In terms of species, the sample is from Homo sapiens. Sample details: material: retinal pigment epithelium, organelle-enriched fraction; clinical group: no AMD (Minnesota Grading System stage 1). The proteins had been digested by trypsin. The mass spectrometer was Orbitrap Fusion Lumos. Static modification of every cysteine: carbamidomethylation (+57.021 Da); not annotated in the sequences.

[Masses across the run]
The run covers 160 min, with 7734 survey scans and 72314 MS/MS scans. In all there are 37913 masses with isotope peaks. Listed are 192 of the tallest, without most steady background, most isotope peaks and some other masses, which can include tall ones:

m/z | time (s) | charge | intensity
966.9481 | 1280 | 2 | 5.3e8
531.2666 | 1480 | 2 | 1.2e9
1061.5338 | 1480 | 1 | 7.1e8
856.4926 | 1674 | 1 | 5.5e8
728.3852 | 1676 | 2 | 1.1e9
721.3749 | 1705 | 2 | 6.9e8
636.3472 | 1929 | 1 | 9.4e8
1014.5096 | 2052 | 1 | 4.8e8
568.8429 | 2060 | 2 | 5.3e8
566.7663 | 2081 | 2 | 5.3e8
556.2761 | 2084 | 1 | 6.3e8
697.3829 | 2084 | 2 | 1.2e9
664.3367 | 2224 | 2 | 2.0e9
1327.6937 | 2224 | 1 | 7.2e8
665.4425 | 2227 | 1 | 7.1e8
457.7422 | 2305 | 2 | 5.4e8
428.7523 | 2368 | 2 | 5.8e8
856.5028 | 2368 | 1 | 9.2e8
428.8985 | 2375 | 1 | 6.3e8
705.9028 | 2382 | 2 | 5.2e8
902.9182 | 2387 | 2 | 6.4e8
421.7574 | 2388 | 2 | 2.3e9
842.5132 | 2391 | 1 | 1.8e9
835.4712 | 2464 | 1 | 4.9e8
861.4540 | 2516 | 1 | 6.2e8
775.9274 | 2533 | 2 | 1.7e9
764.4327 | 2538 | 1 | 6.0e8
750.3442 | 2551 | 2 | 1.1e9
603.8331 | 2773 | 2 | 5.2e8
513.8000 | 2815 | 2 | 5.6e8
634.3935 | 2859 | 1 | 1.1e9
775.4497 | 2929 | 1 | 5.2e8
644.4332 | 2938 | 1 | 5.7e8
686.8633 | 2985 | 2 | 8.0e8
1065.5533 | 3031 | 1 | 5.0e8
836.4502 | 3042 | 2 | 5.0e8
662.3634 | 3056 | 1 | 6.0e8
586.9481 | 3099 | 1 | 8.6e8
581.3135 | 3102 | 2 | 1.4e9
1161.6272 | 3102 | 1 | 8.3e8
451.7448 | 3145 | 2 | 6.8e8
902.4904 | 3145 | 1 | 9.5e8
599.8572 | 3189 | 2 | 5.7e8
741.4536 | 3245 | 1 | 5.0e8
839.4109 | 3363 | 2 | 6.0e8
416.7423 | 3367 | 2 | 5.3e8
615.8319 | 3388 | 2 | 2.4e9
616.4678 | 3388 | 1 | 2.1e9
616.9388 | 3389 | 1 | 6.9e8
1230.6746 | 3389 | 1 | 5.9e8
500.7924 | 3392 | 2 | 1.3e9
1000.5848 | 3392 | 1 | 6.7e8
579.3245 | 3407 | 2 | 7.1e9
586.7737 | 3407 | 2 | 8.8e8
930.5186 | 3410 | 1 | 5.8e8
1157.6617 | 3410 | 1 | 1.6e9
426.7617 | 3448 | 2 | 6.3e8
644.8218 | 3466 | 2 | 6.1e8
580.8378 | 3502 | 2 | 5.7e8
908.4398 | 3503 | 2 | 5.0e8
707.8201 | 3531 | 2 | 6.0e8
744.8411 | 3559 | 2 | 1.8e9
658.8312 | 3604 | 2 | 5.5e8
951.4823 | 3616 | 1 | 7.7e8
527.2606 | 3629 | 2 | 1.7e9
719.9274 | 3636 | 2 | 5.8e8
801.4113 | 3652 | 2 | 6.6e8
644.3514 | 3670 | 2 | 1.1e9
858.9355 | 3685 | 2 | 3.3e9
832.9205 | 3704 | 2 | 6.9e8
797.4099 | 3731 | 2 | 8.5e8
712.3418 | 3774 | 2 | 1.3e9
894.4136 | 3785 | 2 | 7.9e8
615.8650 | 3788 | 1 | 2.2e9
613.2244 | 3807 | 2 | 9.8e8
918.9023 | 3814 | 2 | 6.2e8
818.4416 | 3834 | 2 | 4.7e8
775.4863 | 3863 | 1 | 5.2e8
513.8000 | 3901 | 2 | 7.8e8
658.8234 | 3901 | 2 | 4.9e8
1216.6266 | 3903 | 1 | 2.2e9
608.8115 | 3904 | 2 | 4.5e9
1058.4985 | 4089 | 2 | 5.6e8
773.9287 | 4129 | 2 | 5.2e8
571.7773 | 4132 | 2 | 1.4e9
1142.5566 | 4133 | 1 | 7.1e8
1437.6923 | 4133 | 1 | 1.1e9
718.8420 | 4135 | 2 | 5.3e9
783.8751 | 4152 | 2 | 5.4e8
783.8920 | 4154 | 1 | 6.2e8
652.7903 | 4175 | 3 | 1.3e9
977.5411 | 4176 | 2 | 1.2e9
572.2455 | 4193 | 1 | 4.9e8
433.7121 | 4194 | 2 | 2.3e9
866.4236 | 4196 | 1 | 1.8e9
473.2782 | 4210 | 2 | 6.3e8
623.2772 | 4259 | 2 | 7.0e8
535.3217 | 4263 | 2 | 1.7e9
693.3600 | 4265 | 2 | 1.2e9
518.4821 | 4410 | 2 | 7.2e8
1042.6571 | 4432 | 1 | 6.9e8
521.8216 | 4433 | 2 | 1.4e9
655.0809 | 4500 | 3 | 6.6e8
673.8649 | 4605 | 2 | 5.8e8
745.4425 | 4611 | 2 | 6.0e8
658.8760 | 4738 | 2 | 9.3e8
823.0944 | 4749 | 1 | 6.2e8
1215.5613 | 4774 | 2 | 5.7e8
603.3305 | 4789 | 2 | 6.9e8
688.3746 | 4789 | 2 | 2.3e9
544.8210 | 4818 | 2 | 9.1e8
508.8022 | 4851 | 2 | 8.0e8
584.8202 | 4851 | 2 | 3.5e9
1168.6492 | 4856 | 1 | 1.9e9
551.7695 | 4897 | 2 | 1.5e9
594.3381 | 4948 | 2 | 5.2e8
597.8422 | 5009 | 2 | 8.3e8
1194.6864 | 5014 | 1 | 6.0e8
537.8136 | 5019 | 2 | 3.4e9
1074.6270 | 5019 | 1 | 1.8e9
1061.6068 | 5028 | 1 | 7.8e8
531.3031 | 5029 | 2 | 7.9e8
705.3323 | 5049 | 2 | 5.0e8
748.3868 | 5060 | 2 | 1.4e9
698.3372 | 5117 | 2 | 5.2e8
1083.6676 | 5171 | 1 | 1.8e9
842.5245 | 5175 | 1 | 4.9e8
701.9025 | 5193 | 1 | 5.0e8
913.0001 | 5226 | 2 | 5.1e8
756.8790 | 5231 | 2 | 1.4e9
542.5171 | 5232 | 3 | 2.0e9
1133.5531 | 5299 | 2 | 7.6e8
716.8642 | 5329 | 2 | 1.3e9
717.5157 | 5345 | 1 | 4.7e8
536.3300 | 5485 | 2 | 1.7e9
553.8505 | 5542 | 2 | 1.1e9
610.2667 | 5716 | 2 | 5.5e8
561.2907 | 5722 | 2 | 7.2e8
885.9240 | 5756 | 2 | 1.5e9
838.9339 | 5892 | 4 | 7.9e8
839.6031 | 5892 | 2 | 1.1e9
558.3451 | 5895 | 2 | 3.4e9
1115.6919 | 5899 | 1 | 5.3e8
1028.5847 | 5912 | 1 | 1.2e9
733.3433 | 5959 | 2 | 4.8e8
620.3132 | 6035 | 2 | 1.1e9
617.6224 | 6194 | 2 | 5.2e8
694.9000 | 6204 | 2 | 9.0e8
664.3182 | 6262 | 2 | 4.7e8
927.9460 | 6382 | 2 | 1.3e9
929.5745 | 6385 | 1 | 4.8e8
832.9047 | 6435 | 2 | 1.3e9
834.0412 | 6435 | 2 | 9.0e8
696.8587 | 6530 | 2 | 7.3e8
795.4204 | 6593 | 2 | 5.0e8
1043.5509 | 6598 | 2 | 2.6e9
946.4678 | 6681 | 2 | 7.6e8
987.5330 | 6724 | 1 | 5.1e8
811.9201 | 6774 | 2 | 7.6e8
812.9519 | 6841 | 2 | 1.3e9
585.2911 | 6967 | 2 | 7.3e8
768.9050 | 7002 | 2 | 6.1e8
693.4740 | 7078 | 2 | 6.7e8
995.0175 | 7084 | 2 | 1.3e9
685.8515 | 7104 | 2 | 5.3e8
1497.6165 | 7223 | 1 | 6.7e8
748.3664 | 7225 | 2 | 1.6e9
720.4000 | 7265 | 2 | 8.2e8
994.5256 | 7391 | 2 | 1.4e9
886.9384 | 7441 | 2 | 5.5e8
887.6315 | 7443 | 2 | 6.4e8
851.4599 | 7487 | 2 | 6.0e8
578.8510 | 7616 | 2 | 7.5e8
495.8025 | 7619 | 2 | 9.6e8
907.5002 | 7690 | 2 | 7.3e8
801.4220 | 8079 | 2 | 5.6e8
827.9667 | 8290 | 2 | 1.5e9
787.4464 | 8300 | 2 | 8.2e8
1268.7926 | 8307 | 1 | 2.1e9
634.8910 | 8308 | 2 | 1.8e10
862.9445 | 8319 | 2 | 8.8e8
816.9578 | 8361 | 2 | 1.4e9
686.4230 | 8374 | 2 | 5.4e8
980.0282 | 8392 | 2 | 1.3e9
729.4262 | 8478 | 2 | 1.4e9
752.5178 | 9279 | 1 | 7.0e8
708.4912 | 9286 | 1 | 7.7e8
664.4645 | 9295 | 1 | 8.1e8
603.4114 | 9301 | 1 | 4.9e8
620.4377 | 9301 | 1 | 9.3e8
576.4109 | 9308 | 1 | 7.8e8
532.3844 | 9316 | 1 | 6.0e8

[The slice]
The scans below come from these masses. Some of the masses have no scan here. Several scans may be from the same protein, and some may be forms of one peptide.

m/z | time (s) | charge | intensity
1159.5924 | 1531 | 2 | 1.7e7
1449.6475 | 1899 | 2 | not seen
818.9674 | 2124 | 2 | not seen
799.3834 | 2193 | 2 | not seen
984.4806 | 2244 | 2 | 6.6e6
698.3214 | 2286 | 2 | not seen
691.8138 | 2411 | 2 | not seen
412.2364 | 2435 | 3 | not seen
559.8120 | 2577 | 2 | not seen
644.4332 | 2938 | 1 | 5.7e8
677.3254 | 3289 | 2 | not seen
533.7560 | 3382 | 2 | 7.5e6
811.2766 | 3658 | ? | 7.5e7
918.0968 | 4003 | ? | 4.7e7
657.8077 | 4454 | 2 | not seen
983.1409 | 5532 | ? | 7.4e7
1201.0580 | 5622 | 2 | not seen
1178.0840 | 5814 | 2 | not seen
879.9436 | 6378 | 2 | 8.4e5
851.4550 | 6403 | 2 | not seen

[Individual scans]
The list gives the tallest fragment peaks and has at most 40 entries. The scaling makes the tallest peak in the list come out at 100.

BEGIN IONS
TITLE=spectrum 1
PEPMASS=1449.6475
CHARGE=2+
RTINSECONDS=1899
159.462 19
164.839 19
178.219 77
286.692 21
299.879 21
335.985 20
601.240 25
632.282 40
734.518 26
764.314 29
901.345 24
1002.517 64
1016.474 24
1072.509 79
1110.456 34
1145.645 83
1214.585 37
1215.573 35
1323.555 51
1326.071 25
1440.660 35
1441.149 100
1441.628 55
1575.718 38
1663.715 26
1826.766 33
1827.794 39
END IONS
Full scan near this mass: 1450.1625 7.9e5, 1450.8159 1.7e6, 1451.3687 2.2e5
Likeliest peptide: YGEGGHYHAHVDSGPVYPETICSHTK, probability 90%
Ion assignments:
  632.282 y(5)
  1072.509 y(9)
  1575.718 y(14)
  601.240 b(6)
  764.314 b(7)
  901.345 b(8)
  1323.555 b(12)
  1663.715 b(16)
  1826.766 b(17)
  1326.071 b(24)++
  1440.660 parent-H2O++
  1441.149 parent-NH3++

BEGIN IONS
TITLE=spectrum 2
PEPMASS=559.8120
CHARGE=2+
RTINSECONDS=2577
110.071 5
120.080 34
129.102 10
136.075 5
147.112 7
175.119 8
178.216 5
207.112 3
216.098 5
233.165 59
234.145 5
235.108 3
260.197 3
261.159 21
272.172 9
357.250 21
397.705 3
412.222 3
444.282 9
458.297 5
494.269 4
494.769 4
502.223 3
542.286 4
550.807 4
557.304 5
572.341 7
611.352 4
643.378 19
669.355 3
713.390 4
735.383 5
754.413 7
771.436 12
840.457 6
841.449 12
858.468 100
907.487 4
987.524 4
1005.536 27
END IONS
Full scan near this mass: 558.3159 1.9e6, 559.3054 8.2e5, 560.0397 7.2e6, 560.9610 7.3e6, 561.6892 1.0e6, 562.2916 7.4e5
Likeliest peptide: IFSQANTPLK, probability 99%
Ion assignments:
  147.112 y(1)
  260.197 y(2)
  357.250 y(3)
  458.297 y(4)
  572.341 y(5)
  643.378 y(6)
  771.436 y(7)
  858.468 y(8)
  1005.536 y(9)
  261.159 b(2)
  129.102 y(1)-H2O
  754.413 y(7)-NH3
  840.457 y(8)-H2O
  841.449 y(8)-NH3
  987.524 y(9)-H2O
  494.269 y(9)-H2O++
  233.165 a(2)
  550.807 parent-H2O++
  207.112 int(FS-CO)
  216.098 int(SQ)
  235.108 int(FS)
  120.080 imm F
  494.769 y(9)-H2O++ isotope

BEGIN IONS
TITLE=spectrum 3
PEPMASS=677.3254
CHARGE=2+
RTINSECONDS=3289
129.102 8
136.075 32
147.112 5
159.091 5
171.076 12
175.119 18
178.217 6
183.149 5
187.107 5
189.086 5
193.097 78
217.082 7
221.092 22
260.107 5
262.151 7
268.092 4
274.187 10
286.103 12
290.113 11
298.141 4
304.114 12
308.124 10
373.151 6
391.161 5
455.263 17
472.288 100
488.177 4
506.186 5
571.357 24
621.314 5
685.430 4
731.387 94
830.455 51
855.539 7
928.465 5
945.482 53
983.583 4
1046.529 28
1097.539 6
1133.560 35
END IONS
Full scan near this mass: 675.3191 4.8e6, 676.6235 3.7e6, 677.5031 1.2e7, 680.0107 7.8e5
Likeliest peptide: GYSTDVCVPISR, probability 99%
Ion assignments:
  175.119 y(1)
  262.151 y(2)
  472.288 y(4)
  571.357 y(5)
  731.387 y(6)
  830.455 y(7)
  945.482 y(8)
  1046.529 y(9)
  1133.560 y(10)
  221.092 b(2)
  308.124 b(3)
  455.263 y(4)-NH3
  290.113 b(3)-H2O
  391.161 b(4)-H2O
  506.186 b(5)-H2O
  193.097 a(2)
  171.076 int(ST-H2O)
  189.086 int(ST)
  217.082 int(TD)
  260.107 int(VC)
  286.103 int(STD-H2O)
  304.114 int(STD)
  136.075 imm Y

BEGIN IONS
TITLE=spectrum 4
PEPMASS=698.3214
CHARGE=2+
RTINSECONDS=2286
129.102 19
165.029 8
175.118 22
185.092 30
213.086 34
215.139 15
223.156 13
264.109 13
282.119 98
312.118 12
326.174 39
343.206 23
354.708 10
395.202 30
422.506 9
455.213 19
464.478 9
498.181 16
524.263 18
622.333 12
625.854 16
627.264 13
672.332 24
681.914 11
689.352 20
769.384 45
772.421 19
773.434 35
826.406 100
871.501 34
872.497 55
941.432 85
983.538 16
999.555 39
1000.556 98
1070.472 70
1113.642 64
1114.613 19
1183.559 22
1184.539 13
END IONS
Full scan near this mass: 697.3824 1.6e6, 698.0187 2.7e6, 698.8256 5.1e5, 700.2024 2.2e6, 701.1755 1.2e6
Likeliest peptide: DPLEDGPPEEAAR, probability 99%
Ion assignments:
  175.118 y(1)
  672.332 y(6)
  769.384 y(7)
  826.406 y(8)
  941.432 y(9)
  1070.472 y(10)
  1183.559 y(11)
  213.086 b(2)
  326.174 b(3)
  455.213 b(4)
  627.264 b(6)
  185.092 a(2)
Apparently also in the isolation window: SGHLQVNTTLPAR [z=2] - b(3) 282.119, y(3) 343.206, b(4) 395.202, b(6) 622.333, y(8) 871.501, y(9) 999.555

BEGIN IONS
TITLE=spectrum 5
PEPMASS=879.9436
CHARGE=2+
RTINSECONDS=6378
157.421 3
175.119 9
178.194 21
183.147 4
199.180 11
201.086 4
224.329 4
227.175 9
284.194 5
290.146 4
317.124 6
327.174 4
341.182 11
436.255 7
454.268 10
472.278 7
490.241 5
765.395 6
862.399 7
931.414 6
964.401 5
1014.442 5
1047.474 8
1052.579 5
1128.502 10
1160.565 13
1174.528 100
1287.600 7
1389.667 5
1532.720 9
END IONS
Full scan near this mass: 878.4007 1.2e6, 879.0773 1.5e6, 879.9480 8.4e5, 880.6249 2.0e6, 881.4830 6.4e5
Likeliest peptide: LLGSTIPLCS[Formyl]AQWER, probability 85%; none of these, probability 15%
Ion assignments:
  175.119 y(1)
  490.241 y(3)
  964.401 y(7)
  1174.528 y(9)
  1287.600 y(10)
  1532.720 y(13)
  227.175 b(2)
  284.194 b(3)
  472.278 b(5)
  454.268 b(5)-H2O
  199.180 a(2)

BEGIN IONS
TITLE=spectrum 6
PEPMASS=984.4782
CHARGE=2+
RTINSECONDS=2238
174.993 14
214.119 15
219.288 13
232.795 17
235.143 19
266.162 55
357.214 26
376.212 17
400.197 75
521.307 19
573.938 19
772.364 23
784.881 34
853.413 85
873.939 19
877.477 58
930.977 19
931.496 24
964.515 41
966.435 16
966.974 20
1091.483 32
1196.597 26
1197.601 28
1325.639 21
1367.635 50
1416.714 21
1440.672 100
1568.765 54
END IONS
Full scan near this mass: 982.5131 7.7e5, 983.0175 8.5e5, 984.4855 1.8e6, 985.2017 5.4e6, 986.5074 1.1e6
Likeliest peptide: YVHKDETMSPSTAFQVK, probability 99%
Ion assignments:
  521.307 y(4)
  877.477 y(8)
  964.515 y(9)
  1196.597 y(11)
  1325.639 y(12)
  1440.672 y(13)
  1568.765 y(14)
  784.881 y(14)++
  853.413 y(15)++
  400.197 b(3)
  772.364 b(6)
  1091.483 b(9)
  357.214 y(3)-NH3
  235.143 a(2)
  266.162 int(HK)
  1197.601 y(11) isotope

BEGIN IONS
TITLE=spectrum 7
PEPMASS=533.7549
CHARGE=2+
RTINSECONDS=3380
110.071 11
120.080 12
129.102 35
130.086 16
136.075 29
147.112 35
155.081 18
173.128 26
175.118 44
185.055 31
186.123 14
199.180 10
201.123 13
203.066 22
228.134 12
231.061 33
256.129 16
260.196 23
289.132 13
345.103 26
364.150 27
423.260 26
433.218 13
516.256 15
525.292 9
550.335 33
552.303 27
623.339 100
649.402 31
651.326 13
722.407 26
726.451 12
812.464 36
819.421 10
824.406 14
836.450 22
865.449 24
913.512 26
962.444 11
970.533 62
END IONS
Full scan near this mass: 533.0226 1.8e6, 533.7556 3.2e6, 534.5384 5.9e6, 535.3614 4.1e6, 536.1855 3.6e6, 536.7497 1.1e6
Likeliest peptide: DDNVAEYLK, probability 99%
Ion assignments:
  147.112 y(1)
  260.196 y(2)
  423.260 y(3)
  552.303 y(4)
  623.339 y(5)
  722.407 y(6)
  836.450 y(7)
  231.061 b(2)
  345.103 b(3)
  129.102 y(1)-H2O
  130.086 y(1)-NH3
  819.421 y(7)-NH3
  203.066 a(2)
  364.150 int(AEY)
  136.075 imm Y

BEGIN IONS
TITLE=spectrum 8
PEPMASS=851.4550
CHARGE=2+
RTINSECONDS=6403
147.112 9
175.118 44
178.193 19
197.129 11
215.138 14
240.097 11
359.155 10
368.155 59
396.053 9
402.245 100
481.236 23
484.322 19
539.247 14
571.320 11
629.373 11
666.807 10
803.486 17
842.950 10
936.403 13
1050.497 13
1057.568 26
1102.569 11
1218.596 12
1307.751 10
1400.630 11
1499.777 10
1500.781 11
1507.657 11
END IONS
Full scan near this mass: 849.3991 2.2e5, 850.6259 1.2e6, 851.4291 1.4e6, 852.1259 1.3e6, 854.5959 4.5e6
Likeliest peptide: [Gln->pyro-Glu]-QQQLFGVDYRPVLR, probability 90%
Ion assignments:
  175.118 y(1)
  484.322 y(4)
  803.486 y(6)
  240.097 b(2)
  368.155 b(3)
  481.236 b(4)
  1218.596 b(10)
  1057.568 y(9)-NH3
  842.950 parent-NH3++
  197.129 int(PV)

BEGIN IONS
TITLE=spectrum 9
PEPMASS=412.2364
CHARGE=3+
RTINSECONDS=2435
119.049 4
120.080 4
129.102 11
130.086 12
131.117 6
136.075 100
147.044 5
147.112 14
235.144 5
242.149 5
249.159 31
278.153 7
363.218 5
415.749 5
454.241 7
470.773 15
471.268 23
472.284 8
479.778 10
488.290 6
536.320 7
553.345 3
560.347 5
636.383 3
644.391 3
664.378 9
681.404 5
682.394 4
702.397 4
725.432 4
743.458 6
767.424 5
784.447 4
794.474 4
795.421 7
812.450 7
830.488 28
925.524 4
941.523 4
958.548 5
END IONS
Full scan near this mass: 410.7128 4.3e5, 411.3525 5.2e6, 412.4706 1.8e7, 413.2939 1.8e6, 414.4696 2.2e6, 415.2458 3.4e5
Likeliest peptide: YLQSVRPLMK, probability 99%
Ion assignments:
  147.112 y(1)
  278.153 y(2)
  488.290 y(4)
  644.391 y(5)
  743.458 y(6)
  830.488 y(7)
  415.749 y(7)++
  958.548 y(8)
  479.778 y(8)++
  536.320 y(9)++
  129.102 y(1)-H2O
  130.086 y(1)-NH3
  471.268 y(4)-NH3
  941.523 y(8)-NH3
  249.159 a(2)
  242.149 int(LQ)
  136.075 imm Y

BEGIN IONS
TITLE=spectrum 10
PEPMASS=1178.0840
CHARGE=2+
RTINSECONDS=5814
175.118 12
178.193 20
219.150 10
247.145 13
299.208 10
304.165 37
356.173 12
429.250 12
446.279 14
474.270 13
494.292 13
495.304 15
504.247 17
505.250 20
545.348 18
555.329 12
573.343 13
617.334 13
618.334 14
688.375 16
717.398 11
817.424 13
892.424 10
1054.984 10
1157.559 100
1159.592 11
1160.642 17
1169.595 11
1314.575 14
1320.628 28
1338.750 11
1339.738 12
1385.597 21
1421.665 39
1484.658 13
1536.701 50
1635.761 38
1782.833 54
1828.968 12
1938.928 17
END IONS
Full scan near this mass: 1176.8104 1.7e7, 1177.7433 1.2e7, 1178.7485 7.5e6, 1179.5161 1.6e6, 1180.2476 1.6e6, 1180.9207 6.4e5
Likeliest peptide: FVGLGVFVDTYPNEEKQQER, probability 99%
Ion assignments:
  175.118 y(1)
  688.375 y(5)
  817.424 y(6)
  1157.559 y(9)
  1320.628 y(10)
  1421.665 y(11)
  1536.701 y(12)
  1635.761 y(13)
  1782.833 y(14)
  1938.928 y(16)
  247.145 b(2)
  304.165 b(3)
  474.270 b(5)
  573.343 b(6)
  555.329 b(6)-H2O
  219.150 a(2)
  446.279 a(5)
  545.348 a(6)

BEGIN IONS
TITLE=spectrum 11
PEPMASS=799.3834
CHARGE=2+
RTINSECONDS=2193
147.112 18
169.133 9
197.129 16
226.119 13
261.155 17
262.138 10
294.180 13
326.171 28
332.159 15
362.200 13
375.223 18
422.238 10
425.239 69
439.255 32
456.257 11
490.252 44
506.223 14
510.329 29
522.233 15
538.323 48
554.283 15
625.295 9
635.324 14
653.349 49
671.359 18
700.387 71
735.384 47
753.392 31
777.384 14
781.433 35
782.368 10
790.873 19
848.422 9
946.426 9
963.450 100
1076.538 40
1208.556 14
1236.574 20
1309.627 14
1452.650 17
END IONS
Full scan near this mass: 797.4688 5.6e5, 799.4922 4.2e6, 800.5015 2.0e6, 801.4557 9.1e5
Likeliest peptide: RGIEGTYADLCTNK, probability 99%
Ion assignments:
  147.112 y(1)
  261.155 y(2)
  362.200 y(3)
  522.233 y(4)
  635.324 y(5)
  456.257 b(4)
  777.384 b(7)
  848.422 b(8)
  963.450 b(9)
  1076.538 b(10)
  1236.574 b(11)
  946.426 b(9)-NH3
  790.873 parent-NH3++

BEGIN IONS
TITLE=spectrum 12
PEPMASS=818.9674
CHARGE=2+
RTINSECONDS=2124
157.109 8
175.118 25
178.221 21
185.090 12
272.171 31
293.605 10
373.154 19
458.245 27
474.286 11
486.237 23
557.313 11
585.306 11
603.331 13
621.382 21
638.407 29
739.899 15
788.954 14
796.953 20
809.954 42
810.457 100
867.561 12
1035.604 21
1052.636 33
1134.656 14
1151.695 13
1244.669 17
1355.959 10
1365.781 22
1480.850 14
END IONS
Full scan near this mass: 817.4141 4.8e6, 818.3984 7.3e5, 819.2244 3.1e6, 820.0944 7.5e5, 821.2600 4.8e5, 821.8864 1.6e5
Likeliest peptide: PSMGLVANTKPIRPR, probability 99%
Ion assignments:
  175.118 y(1)
  272.171 y(2)
  638.407 y(5)
  867.561 y(7)
  1052.636 y(9)
  1151.695 y(10)
  185.090 b(2)
  373.154 b(4)
  486.237 b(5)
  585.306 b(6)
  1365.781 b(13)
  157.109 y(1)-H2O
  621.382 y(5)-NH3
  1035.604 y(9)-NH3
  1134.656 y(10)-NH3
  458.245 a(5)
  557.313 a(6)
  809.954 parent-H2O++
  810.457 parent-NH3++

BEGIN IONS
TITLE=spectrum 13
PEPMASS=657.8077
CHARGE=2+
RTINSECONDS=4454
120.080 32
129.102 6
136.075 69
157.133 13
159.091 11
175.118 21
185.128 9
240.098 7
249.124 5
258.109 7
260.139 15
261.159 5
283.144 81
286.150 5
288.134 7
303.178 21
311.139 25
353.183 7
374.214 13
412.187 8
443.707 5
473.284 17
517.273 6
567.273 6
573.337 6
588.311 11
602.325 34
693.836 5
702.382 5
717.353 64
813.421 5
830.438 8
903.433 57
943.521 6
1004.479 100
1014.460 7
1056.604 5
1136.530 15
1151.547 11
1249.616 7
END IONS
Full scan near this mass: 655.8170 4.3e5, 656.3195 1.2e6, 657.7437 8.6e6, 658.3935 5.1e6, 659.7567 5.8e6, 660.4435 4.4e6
Likeliest peptide: YFTWDEVAQR, probability 99%
Ion assignments:
  175.118 y(1)
  303.178 y(2)
  374.214 y(3)
  473.284 y(4)
  602.325 y(5)
  717.353 y(6)
  903.433 y(7)
  1004.479 y(8)
  1151.547 y(9)
  311.139 b(2)
  412.187 b(3)
  286.150 y(2)-NH3
  443.707 y(7)-NH3++
  567.273 y(9)-H2O++
  283.144 a(2)
  249.124 int(FT)
  260.139 int(TW-CO)
  288.134 int(TW)
  120.080 imm F
  136.075 imm Y
  159.091 imm W
Apparently also in the isolation window: LASTLVHLGEYQAAVDGAR [z=3] - b(2) 185.128, y(5) 517.273, y(6) 588.311, y(11) 1136.530, y(12) 1249.616

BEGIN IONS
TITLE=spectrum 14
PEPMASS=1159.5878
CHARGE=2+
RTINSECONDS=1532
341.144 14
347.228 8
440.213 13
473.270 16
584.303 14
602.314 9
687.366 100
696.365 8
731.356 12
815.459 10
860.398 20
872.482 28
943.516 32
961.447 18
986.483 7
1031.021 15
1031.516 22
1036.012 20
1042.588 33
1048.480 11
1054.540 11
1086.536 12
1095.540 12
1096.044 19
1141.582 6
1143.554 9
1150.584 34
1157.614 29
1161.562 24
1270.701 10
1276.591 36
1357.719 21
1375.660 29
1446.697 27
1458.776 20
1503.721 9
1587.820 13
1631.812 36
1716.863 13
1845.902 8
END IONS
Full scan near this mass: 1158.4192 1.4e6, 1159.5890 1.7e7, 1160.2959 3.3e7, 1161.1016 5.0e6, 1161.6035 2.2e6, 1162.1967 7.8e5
Likeliest peptide: KESKEEETSIDVAGKPNEVTK, probability 99%
Ion assignments:
  347.228 y(3)
  687.366 y(6)
  815.459 y(7)
  872.482 y(8)
  943.516 y(9)
  1042.588 y(10)
  1157.614 y(11)
  1270.701 y(12)
  1357.719 y(13)
  1458.776 y(14)
  1587.820 y(15)
  1716.863 y(16)
  1845.902 y(17)
  1031.021 y(19)++
  1095.540 y(20)++
  473.270 b(4)
  602.314 b(5)
  731.356 b(6)
  860.398 b(7)
  961.447 b(8)
  1048.480 b(9)
  1161.562 b(10)
  1276.591 b(11)
  1375.660 b(12)
  1446.697 b(13)
  1503.721 b(14)
  1631.812 b(15)
  986.483 b(18)++
  1036.012 b(19)++
  1086.536 b(20)++
  584.303 b(5)-H2O
  1143.554 b(10)-H2O
  1150.584 parent-H2O++
  341.144 int(PNE)
  440.213 int(PNEV)
  1031.516 y(19)++ isotope
  1096.044 y(20)++ isotope

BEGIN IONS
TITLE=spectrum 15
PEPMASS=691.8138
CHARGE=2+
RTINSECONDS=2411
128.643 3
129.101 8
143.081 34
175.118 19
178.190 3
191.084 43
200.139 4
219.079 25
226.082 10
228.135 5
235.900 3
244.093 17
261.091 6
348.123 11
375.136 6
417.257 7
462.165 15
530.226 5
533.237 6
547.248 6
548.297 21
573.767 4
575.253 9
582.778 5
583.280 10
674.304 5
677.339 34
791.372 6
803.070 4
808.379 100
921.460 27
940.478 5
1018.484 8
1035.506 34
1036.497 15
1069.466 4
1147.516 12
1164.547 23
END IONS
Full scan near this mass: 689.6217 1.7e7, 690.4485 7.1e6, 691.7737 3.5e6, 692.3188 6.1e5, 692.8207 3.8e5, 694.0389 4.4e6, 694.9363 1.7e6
Likeliest peptide: SMENIMEMNKR, probability 99%
Ion assignments:
  175.118 y(1)
  417.257 y(3)
  548.297 y(4)
  677.339 y(5)
  808.379 y(6)
  921.460 y(7)
  1035.506 y(8)
  1164.547 y(9)
  582.778 y(9)++
  219.079 b(2)
  348.123 b(3)
  462.165 b(4)
  575.253 b(5)
  1018.484 y(8)-NH3
  1147.516 y(9)-NH3
  573.767 y(9)-H2O++
  191.084 a(2)
  200.139 int(NI-CO)
  226.082 int(EN-H2O)
  228.135 int(NI)
  244.093 int(EN)
  261.091 int(ME)

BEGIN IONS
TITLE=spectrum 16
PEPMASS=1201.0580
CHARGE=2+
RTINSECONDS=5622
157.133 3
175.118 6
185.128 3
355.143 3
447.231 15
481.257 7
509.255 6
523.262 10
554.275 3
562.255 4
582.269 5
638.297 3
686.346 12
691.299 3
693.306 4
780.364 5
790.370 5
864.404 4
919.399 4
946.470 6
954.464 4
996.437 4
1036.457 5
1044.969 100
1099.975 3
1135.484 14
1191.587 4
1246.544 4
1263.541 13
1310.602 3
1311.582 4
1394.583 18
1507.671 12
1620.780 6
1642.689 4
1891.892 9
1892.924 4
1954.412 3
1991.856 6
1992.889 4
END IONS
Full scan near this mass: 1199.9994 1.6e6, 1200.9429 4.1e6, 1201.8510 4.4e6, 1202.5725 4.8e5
Likeliest peptide: ALQPPCNLLMQSEEVEDSGGAR, probability 99%
Ion assignments:
  175.118 y(1)
  447.231 y(5)
  562.255 y(6)
  691.299 y(7)
  790.370 y(8)
  1135.484 y(11)
  1263.541 y(12)
  1394.583 y(13)
  1507.671 y(14)
  1991.856 y(18)
  996.437 y(18)++
  1044.969 y(19)++
  185.128 b(2)
  1036.457 y(19)-NH3++
  157.133 a(2)
  355.143 int(PPC)
  582.269 int(PPCNL)

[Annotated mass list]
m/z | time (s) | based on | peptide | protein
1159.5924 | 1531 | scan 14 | KESKEEETSIDVAGKPNEVTK | SLC16A1
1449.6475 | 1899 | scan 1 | YGEGGHYHAHVDSGPVYPETICSHTK | P4HTM
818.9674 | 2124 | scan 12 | PSMGLVANTKPIRPR | SLC16A1
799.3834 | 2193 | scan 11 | RGIEGTYADLCTNK | ACSL6
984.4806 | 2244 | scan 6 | YVHKDETMSPSTAFQVK | CNTN1
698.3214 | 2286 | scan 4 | DPLEDGPPEEAAR | TMCC2
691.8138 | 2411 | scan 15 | SMENIMEMNKR | DLG1
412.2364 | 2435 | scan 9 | YLQSVRPLMK | CPT1A
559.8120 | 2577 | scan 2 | IFSQANTPLK | ACSL6
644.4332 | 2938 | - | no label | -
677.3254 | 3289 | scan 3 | GYSTDVCVPISR | LDHD
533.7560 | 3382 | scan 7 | DDNVAEYLK | TMCC2 (or a close relative)
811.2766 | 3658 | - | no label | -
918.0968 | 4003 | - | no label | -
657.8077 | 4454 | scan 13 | YFTWDEVAQR | FADS1
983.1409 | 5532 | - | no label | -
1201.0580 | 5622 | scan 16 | ALQPPCNLLMQSEEVEDSGGAR | ACSL6
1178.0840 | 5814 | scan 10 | FVGLGVFVDTYPNEEKQQER | LMAN2L
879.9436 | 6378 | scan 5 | LLGSTIPLCS[Formyl]AQWER | CPT1A
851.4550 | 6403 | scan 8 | [Gln->pyro-Glu]-QQQLFGVDYRPVLR | HECTD3

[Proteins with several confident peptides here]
- Scans 2, 11 and 16: 3 peptides of Long-chain-fatty-acid--CoA ligase 6 (ACSL6, Q9UKU0). These scans cover residues 50-71, 377-386 and 615-628 of its 697 residues.
- Scans 4 and 7: 2 peptides of Transmembrane and coiled-coil domains protein 2 (TMCC2, O75069). These scans cover residues 311-319 and 447-459 of its 709 residues. 1 of the peptides could also come from a close relative.
- Scans 5 and 9: 2 peptides of Carnitine O-palmitoyltransferase 1, liver isoform (CPT1A, P50416). These scans cover residues 186-195 and 296-310 of its 773 residues.
- Scans 12 and 14: 2 peptides of Monocarboxylate transporter 1 (SLC16A1, P53985). These scans cover residues 314-328 and 459-479 of its 500 residues.